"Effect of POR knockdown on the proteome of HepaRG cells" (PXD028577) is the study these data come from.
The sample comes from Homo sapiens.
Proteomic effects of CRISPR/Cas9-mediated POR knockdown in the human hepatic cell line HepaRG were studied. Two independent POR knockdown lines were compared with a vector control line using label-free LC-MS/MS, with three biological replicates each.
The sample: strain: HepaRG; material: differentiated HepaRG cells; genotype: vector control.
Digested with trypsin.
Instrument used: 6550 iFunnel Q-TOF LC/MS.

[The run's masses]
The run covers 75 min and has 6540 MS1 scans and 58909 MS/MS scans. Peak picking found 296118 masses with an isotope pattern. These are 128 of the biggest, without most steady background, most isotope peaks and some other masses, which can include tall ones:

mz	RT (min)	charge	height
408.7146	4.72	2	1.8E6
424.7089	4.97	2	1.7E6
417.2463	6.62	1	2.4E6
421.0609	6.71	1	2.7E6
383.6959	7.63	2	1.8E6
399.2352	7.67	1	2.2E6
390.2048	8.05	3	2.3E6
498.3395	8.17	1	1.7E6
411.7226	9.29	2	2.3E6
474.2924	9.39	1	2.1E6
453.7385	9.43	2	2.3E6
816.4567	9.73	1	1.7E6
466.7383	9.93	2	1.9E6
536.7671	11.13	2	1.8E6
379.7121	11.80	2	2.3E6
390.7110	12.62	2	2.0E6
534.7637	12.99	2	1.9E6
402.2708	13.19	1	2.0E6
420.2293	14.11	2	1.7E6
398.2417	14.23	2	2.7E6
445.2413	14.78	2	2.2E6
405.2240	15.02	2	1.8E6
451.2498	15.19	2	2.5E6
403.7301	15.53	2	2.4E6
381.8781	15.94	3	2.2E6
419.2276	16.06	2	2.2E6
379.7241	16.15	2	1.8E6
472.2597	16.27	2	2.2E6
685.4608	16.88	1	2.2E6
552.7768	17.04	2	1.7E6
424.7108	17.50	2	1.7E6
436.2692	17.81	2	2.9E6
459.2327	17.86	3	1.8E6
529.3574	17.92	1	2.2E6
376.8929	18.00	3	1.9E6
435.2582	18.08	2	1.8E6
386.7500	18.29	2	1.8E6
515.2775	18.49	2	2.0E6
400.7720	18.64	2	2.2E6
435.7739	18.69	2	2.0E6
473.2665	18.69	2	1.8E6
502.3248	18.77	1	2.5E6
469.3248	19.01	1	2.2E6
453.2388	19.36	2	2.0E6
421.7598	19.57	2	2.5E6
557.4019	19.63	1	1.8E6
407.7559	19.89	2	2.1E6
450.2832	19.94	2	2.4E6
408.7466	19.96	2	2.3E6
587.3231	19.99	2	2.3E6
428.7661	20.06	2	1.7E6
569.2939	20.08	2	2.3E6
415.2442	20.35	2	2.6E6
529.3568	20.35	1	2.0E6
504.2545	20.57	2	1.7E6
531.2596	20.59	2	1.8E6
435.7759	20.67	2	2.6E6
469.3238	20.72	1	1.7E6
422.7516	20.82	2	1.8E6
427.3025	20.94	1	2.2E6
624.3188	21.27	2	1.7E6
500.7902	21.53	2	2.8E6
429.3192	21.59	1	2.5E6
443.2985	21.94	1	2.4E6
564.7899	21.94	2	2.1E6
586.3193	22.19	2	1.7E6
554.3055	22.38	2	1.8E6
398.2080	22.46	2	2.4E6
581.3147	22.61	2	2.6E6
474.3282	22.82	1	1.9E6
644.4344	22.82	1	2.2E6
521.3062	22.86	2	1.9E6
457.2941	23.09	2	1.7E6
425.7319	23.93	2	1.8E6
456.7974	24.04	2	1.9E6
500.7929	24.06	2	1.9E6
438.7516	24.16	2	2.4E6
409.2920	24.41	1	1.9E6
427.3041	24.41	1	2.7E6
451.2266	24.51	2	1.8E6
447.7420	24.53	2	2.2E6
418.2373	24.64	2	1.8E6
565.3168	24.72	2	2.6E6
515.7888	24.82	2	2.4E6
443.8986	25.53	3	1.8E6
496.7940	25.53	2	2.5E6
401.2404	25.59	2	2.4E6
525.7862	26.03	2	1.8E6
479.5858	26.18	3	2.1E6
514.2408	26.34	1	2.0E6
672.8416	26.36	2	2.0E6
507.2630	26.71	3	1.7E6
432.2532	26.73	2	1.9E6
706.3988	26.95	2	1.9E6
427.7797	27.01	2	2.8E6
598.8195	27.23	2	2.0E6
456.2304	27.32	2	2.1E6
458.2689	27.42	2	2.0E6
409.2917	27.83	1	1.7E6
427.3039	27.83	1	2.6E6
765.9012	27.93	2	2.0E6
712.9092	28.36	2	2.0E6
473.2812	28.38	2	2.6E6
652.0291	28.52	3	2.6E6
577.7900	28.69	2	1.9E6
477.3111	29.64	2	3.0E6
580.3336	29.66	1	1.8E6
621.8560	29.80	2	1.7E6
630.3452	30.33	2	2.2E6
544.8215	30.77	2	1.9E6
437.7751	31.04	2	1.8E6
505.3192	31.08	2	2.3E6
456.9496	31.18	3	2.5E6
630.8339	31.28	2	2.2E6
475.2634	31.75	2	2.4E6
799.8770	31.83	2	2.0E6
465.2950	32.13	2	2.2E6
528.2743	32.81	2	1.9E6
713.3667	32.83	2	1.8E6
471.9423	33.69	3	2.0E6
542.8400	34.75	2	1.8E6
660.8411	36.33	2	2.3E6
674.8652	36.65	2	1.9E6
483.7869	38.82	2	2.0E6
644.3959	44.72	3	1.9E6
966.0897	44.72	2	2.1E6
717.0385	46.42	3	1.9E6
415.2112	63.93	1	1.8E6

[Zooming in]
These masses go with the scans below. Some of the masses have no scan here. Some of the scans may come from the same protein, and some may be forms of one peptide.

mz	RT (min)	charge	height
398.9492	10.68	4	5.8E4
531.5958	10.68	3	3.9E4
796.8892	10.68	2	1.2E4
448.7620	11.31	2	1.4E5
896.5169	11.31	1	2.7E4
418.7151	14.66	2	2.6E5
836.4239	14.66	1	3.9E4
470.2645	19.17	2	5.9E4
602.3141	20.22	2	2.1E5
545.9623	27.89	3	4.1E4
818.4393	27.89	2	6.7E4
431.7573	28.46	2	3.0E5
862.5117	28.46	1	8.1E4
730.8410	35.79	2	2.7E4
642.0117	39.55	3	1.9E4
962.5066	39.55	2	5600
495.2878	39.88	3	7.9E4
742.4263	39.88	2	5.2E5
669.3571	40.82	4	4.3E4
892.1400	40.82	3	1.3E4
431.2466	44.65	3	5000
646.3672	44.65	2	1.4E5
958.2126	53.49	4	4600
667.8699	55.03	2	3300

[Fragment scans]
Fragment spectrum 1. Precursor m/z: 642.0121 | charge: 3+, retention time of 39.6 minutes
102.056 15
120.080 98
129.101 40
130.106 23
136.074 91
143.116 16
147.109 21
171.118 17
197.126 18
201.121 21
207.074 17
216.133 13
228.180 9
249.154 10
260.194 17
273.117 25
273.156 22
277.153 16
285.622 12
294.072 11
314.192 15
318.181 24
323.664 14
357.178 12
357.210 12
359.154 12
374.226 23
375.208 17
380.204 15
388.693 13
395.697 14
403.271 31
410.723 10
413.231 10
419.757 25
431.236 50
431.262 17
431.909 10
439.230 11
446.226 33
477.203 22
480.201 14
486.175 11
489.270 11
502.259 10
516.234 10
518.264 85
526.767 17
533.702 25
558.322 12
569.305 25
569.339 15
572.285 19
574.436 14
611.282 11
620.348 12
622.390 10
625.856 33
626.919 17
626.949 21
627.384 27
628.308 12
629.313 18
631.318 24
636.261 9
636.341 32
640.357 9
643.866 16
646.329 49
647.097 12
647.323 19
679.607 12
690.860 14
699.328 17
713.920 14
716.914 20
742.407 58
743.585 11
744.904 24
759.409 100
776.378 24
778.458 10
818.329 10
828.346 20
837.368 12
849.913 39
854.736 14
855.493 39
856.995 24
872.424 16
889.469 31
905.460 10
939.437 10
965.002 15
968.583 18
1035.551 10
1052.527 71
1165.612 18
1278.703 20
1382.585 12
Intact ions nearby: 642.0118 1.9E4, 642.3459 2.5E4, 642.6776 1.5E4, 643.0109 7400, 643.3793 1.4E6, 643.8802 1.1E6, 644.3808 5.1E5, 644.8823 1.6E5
Candidates, best first:
1. KEEELFLYLLQSGQAR	secure, 99%
Source protein: Peroxisomal bifunctional enzyme (EHHADH, Q08426)
Assigned peaks:
759.409	y7
120.080	Imm-F
136.074	Imm-Y
518.264	y5
1052.527	b8
431.236	y4
646.329	y6
636.341	precursor-NH3³⁺
889.469	b7
273.117	internal QSG
776.378	b6
1278.703	b10
1165.612	b9
629.313	b5
526.767	b8²⁺
872.424	b7-NH3
380.204	y7²⁺
102.056	Imm-E
323.664	y6²⁺
388.693	b6²⁺
628.308	y6-H2O
516.234	b4
1035.551	y9

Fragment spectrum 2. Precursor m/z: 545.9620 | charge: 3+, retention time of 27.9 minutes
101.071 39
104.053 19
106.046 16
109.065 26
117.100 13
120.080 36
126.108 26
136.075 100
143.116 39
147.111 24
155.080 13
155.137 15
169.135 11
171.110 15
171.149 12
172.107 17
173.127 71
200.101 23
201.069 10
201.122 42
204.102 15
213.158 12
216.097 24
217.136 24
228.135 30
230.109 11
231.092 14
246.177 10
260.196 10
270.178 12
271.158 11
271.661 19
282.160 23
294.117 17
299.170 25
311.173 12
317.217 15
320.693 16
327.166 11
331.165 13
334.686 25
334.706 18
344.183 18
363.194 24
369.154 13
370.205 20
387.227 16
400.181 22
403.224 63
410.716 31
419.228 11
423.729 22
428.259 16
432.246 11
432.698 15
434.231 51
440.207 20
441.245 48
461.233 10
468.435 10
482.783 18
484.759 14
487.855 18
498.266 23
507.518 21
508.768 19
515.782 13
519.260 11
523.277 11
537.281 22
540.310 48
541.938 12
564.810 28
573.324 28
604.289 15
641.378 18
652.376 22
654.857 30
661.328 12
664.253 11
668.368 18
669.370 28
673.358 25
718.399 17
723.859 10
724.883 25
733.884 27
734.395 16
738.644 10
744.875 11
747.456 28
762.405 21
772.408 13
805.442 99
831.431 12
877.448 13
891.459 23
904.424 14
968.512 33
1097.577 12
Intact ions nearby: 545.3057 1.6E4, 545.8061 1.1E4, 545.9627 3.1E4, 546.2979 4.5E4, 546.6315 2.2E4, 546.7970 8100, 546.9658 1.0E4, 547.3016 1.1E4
Candidates, best first:
1. AVQAAVQYPYEVGIK	secure, 99%
Source protein: Peroxisomal bifunctional enzyme (EHHADH, Q08426)
Assigned peaks:
136.075	Imm-Y
805.442	y7
403.224	y7²⁺
441.245	b5
540.310	b6
101.071	Imm-Q
143.116	a2
968.512	y8
299.170	b3
147.111	y1
370.205	b4
668.368	b7
171.110	b2
317.217	y3
484.759	y8²⁺
270.178	internal VGI
831.431	b8
260.196	y2

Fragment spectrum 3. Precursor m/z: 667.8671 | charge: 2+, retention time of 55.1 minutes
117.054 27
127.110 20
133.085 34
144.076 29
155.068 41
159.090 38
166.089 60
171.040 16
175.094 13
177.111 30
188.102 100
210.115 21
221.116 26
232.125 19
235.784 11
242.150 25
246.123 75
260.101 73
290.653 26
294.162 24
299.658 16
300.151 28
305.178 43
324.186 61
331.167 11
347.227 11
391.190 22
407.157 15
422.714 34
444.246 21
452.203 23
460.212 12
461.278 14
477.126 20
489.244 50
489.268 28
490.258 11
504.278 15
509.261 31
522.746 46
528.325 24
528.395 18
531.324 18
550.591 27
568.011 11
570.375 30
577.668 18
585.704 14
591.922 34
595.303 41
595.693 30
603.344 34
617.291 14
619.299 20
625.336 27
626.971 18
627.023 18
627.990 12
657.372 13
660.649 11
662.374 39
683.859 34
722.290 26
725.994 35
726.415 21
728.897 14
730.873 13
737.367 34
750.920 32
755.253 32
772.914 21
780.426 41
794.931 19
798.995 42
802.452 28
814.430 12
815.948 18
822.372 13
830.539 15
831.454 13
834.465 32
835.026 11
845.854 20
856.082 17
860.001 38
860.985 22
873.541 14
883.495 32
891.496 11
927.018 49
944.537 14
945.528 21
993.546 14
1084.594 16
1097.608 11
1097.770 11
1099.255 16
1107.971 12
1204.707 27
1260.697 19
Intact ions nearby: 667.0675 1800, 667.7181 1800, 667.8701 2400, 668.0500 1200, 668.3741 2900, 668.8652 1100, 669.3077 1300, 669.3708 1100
Candidates, best first:
1. [Carbamyl]-SFLLDLLNATGK	uncertain, 40%
Source protein: ATP-dependent RNA helicase DDX3X (DDX3X, O00571), if the peptide is right
Assigned peaks:
260.101	b2-H2O
305.178	y3
603.344	y6
1204.707	y11
391.190	b3
619.299	b5
504.278	b4
944.537	y9
831.454	y8
814.430	y8-NH3
490.258	y5

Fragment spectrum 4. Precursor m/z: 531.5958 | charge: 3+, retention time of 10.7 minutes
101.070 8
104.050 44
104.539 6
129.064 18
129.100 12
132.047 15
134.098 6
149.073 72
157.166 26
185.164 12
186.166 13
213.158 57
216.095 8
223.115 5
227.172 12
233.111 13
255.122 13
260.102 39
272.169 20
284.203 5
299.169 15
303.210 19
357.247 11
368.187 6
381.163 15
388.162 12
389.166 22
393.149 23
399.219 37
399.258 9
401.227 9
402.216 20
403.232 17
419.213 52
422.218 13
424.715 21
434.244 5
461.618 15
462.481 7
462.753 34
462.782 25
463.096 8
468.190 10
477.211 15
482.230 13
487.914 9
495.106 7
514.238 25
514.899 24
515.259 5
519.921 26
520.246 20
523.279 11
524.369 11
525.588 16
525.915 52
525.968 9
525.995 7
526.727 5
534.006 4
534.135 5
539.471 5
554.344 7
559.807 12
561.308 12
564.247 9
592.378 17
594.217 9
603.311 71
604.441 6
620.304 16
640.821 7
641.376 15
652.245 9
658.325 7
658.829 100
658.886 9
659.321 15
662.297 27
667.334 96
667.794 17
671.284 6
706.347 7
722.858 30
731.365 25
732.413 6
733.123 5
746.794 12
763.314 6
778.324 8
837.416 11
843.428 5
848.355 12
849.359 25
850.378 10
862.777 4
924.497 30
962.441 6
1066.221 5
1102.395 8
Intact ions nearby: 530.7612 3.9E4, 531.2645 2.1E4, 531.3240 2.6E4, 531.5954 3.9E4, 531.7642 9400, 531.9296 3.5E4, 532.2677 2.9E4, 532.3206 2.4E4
Candidates, best first:
1. MQQSGHPWSGPKPR	secure, 99%
Source protein: Peroxisomal bifunctional enzyme (EHHADH, Q08426)
Assigned peaks:
658.829	y12-NH3²⁺
667.334	y12²⁺
603.311	y11²⁺
525.915	precursor-NH3³⁺
104.050	Imm-M
260.102	b2
462.753	y8²⁺
924.497	y8
722.858	y13-NH3²⁺
731.365	y13²⁺
272.169	y2
525.588	precursor-H2O³⁺
641.376	y6
388.162	b3
468.190	b8-NH3²⁺
652.245	b6-NH3
487.914	y13³⁺
101.070	Imm-Q
554.344	y5
658.325	y12-H2O²⁺

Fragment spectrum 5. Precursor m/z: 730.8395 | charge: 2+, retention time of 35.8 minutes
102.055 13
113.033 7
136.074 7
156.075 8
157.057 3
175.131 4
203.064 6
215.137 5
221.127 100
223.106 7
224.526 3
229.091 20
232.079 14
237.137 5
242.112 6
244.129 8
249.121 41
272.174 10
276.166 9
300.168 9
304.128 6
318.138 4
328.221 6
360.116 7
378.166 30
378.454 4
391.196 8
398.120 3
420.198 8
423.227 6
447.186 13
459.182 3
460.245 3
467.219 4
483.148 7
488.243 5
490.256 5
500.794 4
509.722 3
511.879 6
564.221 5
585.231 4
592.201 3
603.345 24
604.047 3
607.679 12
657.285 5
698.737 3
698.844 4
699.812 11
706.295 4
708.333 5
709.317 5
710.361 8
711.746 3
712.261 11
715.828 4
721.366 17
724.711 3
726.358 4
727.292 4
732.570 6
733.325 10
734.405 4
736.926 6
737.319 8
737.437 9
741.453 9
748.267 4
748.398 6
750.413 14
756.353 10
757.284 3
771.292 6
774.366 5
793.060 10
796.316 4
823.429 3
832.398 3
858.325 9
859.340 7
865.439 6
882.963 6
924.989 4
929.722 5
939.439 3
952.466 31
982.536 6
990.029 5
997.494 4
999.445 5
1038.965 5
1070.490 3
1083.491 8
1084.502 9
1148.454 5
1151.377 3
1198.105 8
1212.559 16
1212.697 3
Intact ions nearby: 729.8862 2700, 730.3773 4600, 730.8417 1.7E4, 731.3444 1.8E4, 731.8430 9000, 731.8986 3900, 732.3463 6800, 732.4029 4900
Candidates, best first:
1. TFEMSDFIVDTR	secure, 99%
Source protein: Filamin-B (FLNB, O75369)
Assigned peaks:
221.127	a2
249.121	b2
952.466	y8
378.166	b3
603.345	y5
1212.559	y10
750.413	y6
102.055	Imm-E
858.325	b7
276.166	y2
391.196	y3
865.439	y7
490.256	y4
1070.490	b9

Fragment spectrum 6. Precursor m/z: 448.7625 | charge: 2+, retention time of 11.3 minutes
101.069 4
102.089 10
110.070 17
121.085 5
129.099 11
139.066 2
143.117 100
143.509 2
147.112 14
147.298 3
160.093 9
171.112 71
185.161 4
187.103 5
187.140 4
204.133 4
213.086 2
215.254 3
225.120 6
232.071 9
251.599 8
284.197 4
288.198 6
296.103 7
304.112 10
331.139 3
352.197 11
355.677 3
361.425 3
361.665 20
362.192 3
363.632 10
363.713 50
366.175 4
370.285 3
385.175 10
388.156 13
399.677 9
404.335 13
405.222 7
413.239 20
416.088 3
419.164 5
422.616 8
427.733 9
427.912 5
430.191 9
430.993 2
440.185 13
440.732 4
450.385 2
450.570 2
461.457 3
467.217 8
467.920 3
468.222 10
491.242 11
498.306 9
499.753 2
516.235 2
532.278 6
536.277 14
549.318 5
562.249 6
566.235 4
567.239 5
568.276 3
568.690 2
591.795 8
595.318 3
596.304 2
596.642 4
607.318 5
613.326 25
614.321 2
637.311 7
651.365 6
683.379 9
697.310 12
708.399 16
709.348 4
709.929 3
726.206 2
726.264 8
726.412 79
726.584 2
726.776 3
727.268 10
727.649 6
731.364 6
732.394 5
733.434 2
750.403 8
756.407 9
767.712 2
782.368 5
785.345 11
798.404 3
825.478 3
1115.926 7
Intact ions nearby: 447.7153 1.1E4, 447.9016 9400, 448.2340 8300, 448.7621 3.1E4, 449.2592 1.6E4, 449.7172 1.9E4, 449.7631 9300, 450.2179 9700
Candidates, best first:
1. AVIDHTIK	secure, 99%
Source protein: Peroxisomal bifunctional enzyme (EHHADH, Q08426)
Assigned peaks:
143.117	a2
726.412	y6
171.112	b2
363.713	y6²⁺
613.326	y5
413.239	y7²⁺
110.070	Imm-H
708.399	y6-H2O
147.112	y1
536.277	b5
352.197	internal HTI
498.306	y4
750.403	b7
732.394	b7-H2O
284.197	b3
366.175	internal IDH
825.478	y7
595.318	y5-H2O
596.304	y5-NH3

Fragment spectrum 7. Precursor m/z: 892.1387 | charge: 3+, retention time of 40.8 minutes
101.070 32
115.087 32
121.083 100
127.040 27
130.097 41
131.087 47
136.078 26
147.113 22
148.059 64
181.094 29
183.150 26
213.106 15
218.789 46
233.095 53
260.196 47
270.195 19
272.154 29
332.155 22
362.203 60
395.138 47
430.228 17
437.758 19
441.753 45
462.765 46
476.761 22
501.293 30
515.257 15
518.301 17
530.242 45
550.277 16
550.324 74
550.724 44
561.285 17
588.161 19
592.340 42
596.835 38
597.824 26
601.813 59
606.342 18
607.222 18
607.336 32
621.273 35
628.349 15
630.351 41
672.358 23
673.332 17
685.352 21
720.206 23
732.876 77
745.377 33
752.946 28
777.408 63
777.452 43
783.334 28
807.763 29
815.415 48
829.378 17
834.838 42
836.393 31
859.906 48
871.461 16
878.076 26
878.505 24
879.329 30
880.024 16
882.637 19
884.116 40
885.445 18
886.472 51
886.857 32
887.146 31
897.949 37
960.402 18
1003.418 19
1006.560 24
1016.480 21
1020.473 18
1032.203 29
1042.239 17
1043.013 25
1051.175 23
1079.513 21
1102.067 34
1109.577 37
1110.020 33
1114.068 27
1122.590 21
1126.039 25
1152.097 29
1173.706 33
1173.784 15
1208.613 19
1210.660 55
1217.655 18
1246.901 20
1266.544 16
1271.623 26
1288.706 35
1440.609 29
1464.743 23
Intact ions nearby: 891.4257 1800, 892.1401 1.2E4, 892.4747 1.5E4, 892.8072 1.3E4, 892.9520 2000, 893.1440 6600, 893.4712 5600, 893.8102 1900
Candidates, best first:
1. RLC[Carbamidomethyl]NKPIQSLPNMDSIFSEALLK	probable, 90%
Source protein: Peroxisomal bifunctional enzyme (EHHADH, Q08426)
Assigned peaks:
732.876	y13²⁺
1210.660	b10
886.472	precursor-NH3³⁺
260.196	y2
441.753	b7²⁺
596.835	b10-H2O²⁺
101.070	Imm-Q
1043.013	b18-NH3²⁺
1464.743	y13
672.358	b5
147.113	y1
1122.590	y10
270.195	b2
430.228	b3

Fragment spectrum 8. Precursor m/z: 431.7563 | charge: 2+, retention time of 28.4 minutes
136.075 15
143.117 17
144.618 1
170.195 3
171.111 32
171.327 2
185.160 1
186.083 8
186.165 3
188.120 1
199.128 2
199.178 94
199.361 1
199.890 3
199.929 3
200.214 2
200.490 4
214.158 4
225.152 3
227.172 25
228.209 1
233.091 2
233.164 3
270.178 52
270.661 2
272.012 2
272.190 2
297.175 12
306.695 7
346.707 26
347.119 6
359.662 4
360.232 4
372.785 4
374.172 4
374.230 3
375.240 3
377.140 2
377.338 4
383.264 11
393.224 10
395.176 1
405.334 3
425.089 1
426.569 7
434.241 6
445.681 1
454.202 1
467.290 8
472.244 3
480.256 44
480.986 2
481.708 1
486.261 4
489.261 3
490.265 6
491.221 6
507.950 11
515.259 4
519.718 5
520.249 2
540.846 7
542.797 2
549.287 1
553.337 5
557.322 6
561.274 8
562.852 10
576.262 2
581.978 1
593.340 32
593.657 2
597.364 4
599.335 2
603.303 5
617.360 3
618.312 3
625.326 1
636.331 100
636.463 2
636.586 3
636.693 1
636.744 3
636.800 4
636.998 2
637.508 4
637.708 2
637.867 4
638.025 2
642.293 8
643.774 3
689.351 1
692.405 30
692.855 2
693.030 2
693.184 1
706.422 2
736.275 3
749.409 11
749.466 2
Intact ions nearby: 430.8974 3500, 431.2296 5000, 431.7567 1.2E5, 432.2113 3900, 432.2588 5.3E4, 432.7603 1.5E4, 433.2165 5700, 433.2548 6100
Candidates, best first:
1. GIVISFAR	probable, 85%
Source protein: Peroxisomal bifunctional enzyme (EHHADH, Q08426)
Assigned peaks:
270.178	b3
480.256	y4
171.111	b2
593.340	y5
692.405	y6
346.707	y6²⁺
143.117	a2
297.175	y5²⁺
383.264	b4
393.224	y3
617.360	b6

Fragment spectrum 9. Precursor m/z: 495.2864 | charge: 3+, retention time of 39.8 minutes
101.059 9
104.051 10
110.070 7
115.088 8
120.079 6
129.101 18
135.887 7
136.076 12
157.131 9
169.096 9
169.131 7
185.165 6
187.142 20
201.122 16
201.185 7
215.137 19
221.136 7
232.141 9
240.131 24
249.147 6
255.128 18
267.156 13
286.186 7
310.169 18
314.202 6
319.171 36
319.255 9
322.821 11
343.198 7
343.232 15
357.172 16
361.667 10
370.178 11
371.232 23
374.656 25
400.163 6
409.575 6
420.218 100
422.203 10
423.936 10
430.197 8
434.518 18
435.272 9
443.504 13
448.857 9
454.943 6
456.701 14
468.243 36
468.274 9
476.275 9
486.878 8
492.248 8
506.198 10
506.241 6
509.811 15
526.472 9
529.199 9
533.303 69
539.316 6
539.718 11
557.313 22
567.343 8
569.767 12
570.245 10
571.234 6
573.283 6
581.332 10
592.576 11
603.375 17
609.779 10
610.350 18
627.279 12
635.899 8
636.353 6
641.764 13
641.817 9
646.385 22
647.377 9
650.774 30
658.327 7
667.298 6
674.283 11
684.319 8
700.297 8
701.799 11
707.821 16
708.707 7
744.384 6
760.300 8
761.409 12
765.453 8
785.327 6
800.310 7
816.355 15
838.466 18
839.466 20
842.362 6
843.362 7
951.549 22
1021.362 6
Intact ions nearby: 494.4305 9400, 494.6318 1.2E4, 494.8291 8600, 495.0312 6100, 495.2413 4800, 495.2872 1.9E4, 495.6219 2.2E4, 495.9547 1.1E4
Candidates, best first:
1. LTGVPAALDLITSGR	secure, 99%
Source protein: Peroxisomal bifunctional enzyme (EHHADH, Q08426)
Assigned peaks:
420.218	y4
533.303	y5
468.243	internal PAALD
319.171	y3
240.131	internal PAA
371.232	b4
646.385	y6
557.313	y11²⁺
951.549	b10
187.142	a2
215.137	b2
610.350	b7
838.466	b9
343.232	a4
267.156	y5²⁺
761.409	y7
468.274	b5
232.141	y2
539.316	b6
744.384	y7-NH3

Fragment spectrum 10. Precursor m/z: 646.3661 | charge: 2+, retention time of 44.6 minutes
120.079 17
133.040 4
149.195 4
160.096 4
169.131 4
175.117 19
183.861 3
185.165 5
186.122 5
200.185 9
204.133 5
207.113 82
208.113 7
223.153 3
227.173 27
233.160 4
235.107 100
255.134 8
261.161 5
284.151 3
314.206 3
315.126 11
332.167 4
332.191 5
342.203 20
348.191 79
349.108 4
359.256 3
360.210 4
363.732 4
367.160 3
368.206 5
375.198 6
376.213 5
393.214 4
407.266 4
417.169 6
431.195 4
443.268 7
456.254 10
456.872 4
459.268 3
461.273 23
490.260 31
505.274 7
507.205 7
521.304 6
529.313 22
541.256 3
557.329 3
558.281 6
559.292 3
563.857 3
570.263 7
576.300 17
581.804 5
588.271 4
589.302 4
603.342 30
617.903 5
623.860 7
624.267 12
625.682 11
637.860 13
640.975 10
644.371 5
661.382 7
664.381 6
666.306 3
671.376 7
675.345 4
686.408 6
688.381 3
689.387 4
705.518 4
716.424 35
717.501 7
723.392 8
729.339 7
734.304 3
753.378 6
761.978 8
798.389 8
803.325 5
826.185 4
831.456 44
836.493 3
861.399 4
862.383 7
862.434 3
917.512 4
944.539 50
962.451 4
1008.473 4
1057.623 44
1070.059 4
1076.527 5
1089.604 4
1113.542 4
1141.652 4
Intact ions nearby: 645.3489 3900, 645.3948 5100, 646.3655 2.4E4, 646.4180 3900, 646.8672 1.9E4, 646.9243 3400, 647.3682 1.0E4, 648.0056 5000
Candidates, best first:
1. SFLLDLLNATGK	secure, 99%
Source protein: ATP-dependent RNA helicase DDX3X (DDX3X, O00571)
Assigned peaks:
235.107	b2
207.113	a2
348.191	b3
944.539	y9
1057.623	y10
831.456	y8
716.424	y7
490.260	y5
603.342	y6
227.173	internal LL
461.273	b4
529.313	y10²⁺
342.203	internal LLD
576.300	b5
120.079	Imm-F
637.860	precursor-NH3²⁺
671.376	b6-H2O
443.268	b4-H2O
376.213	y4
204.133	y2
186.122	y2-H2O
261.161	internal FL
689.387	b6

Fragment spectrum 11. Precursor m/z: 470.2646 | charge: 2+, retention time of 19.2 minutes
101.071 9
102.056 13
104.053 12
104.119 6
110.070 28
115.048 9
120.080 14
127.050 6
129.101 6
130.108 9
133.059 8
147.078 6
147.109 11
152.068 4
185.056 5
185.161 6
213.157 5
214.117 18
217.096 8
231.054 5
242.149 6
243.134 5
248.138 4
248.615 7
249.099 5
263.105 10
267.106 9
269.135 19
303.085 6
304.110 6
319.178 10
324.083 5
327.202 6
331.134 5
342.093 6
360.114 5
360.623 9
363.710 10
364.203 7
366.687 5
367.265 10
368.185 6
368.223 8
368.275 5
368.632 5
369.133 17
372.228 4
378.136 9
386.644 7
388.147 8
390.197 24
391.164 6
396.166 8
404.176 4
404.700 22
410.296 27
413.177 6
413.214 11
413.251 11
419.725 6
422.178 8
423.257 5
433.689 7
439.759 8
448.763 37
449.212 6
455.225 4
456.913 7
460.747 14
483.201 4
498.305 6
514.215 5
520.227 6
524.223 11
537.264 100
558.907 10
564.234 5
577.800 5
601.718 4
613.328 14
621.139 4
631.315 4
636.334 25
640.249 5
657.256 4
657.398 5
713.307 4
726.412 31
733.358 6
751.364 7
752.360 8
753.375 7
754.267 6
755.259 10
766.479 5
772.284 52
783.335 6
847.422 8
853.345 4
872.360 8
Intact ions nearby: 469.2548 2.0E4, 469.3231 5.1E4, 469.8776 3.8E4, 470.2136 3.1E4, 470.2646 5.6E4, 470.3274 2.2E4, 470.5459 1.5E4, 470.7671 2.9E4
Candidates, best first: unidentified

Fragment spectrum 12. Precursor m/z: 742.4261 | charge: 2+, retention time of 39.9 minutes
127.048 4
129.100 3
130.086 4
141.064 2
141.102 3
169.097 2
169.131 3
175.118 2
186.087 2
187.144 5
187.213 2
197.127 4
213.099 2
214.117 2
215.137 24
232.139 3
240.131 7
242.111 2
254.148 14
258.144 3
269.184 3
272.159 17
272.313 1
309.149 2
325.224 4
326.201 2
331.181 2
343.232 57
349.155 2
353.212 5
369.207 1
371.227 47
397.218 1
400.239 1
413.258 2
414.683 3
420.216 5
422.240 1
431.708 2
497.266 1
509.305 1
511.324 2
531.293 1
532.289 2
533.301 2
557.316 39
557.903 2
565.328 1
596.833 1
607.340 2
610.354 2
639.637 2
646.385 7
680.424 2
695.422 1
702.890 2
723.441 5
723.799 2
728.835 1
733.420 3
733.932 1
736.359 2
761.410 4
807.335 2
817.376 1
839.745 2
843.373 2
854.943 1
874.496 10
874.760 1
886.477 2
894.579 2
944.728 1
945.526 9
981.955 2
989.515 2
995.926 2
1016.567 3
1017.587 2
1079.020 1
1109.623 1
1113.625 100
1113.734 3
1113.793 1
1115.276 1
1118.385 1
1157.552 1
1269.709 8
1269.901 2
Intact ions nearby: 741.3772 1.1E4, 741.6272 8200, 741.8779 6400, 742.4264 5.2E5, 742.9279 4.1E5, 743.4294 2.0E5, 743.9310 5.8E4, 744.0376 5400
Same neutral mass as scan 9, at another charge and at about the same time. Shared peaks include scan 9's b4, b7, y2, y4, y5, y6, y7 and y11²⁺.
Candidates, best first:
1. LTGVPAALDLITSGR	secure, 99%
Source protein: Peroxisomal bifunctional enzyme (EHHADH, Q08426)
Assigned peaks:
1113.625	y11
343.232	a4
371.227	b4
557.316	y11²⁺
215.137	b2
272.159	b3
254.148	b3-H2O
874.496	y8
945.526	y9
1269.709	y13
240.131	internal PAA
646.385	y6
187.144	a2
420.216	y4
723.441	b8
353.212	b4-H2O
197.127	b2-H2O
761.410	y7
141.102	internal PA-CO
258.144	internal TGV
1016.567	y10
733.420	precursor-H2O²⁺
232.139	y2
610.354	b7
169.097	internal PA
175.118	y1
533.301	y5

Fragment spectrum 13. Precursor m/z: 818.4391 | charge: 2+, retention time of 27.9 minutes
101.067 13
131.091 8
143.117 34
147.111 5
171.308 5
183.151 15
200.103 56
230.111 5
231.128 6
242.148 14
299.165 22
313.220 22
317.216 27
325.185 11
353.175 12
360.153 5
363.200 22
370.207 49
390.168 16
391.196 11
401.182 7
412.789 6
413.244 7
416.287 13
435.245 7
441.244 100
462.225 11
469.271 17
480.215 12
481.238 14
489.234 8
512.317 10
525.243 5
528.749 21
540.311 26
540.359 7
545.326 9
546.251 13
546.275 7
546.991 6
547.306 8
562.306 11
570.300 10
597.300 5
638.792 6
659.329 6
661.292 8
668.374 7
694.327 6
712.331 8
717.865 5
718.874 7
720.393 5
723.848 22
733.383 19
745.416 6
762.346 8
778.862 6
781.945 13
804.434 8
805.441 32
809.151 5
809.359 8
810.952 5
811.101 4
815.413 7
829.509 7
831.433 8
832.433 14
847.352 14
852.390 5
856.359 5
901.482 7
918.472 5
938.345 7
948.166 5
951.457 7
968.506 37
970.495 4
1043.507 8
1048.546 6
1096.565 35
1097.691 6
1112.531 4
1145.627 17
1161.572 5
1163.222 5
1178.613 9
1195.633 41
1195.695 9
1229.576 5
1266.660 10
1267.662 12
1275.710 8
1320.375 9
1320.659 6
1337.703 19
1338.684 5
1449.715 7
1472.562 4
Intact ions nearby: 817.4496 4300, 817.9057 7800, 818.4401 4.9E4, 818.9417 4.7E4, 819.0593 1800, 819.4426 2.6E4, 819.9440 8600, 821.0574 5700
The same neutral mass as scan 2, at another charge and at about the same time. Shared peaks include scan 2's b5, b6, b7, b8, y1, y3, y7 and y8.
Candidates, best first:
1. AVQAAVQYPYEVGIK	secure, 99%
Source protein: Peroxisomal bifunctional enzyme (EHHADH, Q08426)
Assigned peaks:
441.244	b5
370.207	b4
1195.633	y10
968.506	y8
1096.565	y9
143.117	a2
805.441	y7
317.216	y3
540.311	b6
733.383	y13²⁺
1337.703	y12
242.148	internal AAV
546.251	internal PYEVG
416.287	y4
1267.662	y11 M+1
391.196	internal VQY
512.317	a6
1266.660	y11
545.326	y5
1178.613	y10-NH3
489.234	internal PYEV
831.433	b8
668.374	b7
1320.659	y12-NH3
147.111	y1

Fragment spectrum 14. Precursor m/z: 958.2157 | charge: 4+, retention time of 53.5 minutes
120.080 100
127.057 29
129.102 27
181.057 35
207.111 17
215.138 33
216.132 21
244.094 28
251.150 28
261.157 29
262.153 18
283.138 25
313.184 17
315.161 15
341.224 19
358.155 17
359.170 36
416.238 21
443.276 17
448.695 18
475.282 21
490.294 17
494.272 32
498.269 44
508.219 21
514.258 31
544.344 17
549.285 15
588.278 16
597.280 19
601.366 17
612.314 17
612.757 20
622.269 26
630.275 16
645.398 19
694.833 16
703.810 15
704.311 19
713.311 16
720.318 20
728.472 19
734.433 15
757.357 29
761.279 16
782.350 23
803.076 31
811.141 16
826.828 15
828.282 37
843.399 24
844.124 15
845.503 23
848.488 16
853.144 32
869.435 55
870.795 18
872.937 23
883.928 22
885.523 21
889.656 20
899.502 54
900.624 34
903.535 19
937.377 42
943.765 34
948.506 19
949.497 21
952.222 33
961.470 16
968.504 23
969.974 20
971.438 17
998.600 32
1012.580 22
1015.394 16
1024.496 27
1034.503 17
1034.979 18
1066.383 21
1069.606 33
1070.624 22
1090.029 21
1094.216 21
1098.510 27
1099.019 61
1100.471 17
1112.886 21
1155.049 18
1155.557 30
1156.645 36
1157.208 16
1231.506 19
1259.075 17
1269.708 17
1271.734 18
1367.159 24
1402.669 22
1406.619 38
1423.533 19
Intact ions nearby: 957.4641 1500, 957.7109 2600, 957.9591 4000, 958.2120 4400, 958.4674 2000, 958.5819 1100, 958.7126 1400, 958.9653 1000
Candidates, best first:
1. MLNPYYNQAYFLLEEGSKPEEVDQVLEEFGFK picked at isotope +3	uncertain, 60%
2. MLNPYYNQAYFLLEEGSKPEEVDQ[Deamidated]VLEEFGFK picked at isotope +2	outside chance, 20%
The extra dalton could be deamidation or an isotope peak.
Source protein: Peroxisomal bifunctional enzyme (EHHADH, Q08426), if the peptide is right
Assigned peaks (best match):
120.080	Imm-F
1099.019	y19²⁺ M+1
869.435	y7
498.269	y4
359.170	b3
1155.557	y20²⁺ M+1
129.102	y1-H2O
1098.510	y19²⁺
782.350	b6
968.504	y8
1155.049	y20²⁺
1259.075	b21²⁺

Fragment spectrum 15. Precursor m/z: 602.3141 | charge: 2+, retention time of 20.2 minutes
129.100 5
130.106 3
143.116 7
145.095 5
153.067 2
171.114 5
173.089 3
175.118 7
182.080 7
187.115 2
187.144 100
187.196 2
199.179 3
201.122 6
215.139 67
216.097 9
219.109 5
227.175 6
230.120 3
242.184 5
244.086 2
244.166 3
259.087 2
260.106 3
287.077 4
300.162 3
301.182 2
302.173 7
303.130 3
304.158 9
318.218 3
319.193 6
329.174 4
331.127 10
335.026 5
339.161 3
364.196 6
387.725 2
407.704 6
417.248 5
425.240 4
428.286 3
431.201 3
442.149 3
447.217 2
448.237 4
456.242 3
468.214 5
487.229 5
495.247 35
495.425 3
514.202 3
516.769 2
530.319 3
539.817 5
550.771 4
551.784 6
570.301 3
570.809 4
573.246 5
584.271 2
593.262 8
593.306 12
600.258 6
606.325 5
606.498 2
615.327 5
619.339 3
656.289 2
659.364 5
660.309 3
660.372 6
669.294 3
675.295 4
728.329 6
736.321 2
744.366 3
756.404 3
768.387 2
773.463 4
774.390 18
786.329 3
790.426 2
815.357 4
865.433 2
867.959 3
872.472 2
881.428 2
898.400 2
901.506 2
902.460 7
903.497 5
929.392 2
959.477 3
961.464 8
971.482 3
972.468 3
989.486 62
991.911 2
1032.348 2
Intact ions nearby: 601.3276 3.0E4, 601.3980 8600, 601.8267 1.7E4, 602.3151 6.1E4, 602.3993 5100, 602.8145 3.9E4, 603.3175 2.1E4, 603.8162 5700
Candidates, best first:
1. TISQDEILER	secure, 99%
Source protein: Peroxisomal bifunctional enzyme (EHHADH, Q08426)
Assigned peaks:
187.144	a2
215.139	b2
989.486	y8
495.247	y8²⁺
774.390	y6
593.306	precursor-H2O²⁺
304.158	y2
216.097	internal SQ
175.118	y1
902.460	y7
302.173	b3
201.122	internal IS
551.784	y9²⁺
227.175	internal IL
417.248	y3
659.364	y5
199.179	internal IL-CO
971.482	y8-H2O
972.468	y8-NH3
530.319	y4
656.289	b6-H2O

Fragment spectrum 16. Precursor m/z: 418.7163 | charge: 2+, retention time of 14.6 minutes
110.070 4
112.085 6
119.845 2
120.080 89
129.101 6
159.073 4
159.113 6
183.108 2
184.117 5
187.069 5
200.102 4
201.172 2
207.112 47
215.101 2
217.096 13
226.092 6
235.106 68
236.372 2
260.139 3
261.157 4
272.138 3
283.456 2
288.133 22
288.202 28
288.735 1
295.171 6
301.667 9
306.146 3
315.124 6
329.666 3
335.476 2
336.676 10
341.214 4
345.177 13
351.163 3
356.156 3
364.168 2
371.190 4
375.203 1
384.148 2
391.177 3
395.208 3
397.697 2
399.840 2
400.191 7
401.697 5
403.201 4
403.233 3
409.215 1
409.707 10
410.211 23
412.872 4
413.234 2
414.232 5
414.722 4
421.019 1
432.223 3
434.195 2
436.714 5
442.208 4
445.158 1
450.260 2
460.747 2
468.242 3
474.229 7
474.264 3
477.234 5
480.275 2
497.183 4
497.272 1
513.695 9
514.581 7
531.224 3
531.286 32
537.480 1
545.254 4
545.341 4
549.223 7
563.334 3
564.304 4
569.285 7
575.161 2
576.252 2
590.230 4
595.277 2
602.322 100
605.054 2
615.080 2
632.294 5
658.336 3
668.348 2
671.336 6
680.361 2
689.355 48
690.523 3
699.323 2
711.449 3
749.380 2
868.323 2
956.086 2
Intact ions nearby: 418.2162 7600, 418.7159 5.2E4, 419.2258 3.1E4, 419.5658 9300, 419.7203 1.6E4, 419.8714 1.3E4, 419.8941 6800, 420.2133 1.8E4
Candidates, best first:
1. FSAGADIR	secure, 99%
Source protein: Peroxisomal bifunctional enzyme (EHHADH, Q08426)
Assigned peaks:
602.322	y6
120.080	Imm-F
235.106	b2
689.355	y7
207.112	a2
531.286	y5
288.202	y2
288.133	b3-H2O
345.177	y7²⁺
217.096	b2-H2O
409.707	precursor-H2O²⁺
301.667	y6²⁺
549.223	b6
112.085	Imm-R-NH3
671.336	y7-H2O
187.069	internal AD
200.102	internal AGA
306.146	b3
474.264	y4
403.233	y3
531.224	b6-H2O

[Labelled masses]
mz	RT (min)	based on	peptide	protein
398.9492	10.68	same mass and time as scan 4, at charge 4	MQQSGHPWSGPKPR	EHHADH
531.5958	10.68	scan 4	MQQSGHPWSGPKPR	EHHADH
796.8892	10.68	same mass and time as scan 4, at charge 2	MQQSGHPWSGPKPR	EHHADH
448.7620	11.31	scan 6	AVIDHTIK	EHHADH
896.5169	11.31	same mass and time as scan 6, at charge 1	AVIDHTIK	EHHADH
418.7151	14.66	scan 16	FSAGADIR	EHHADH
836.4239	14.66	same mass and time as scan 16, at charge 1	FSAGADIR	EHHADH
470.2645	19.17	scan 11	unknown	-
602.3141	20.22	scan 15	TISQDEILER	EHHADH
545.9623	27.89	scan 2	AVQAAVQYPYEVGIK	EHHADH
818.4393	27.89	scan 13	AVQAAVQYPYEVGIK	EHHADH
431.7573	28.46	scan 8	GIVISFAR	EHHADH
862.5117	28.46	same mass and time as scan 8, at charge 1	GIVISFAR	EHHADH
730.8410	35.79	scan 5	TFEMSDFIVDTR	FLNB
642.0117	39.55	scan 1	KEEELFLYLLQSGQAR	EHHADH
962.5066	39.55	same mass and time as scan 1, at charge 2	KEEELFLYLLQSGQAR	EHHADH
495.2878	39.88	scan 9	LTGVPAALDLITSGR	EHHADH
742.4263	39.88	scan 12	LTGVPAALDLITSGR	EHHADH
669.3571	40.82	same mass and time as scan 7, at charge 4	RLC[Carbamidomethyl]NKPIQSLPNMDSIFSEALLK	EHHADH
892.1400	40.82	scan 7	RLC[Carbamidomethyl]NKPIQSLPNMDSIFSEALLK	EHHADH
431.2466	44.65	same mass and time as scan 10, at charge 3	SFLLDLLNATGK	DDX3X
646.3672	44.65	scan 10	SFLLDLLNATGK	DDX3X
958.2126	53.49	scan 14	MLNPYYNQAYFLLEEGSKPEEVDQVLEEFGFK picked at isotope +3 (uncertain)	EHHADH, if the peptide is right
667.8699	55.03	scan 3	[Carbamyl]-SFLLDLLNATGK (only a guess)	DDX3X, if the peptide is right

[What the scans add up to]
- Scans 1, 2, 4, 6, 7, 8, 9, 12, 13, 15 and 16: 9 peptides of Peroxisomal bifunctional enzyme (EHHADH, Q08426). These scans cover residues 39-46, 57-64, 142-156, 197-219, 236-266, 311-318, 351-364 and 613-622 of its 723 residues. Scan 14 may belong here too.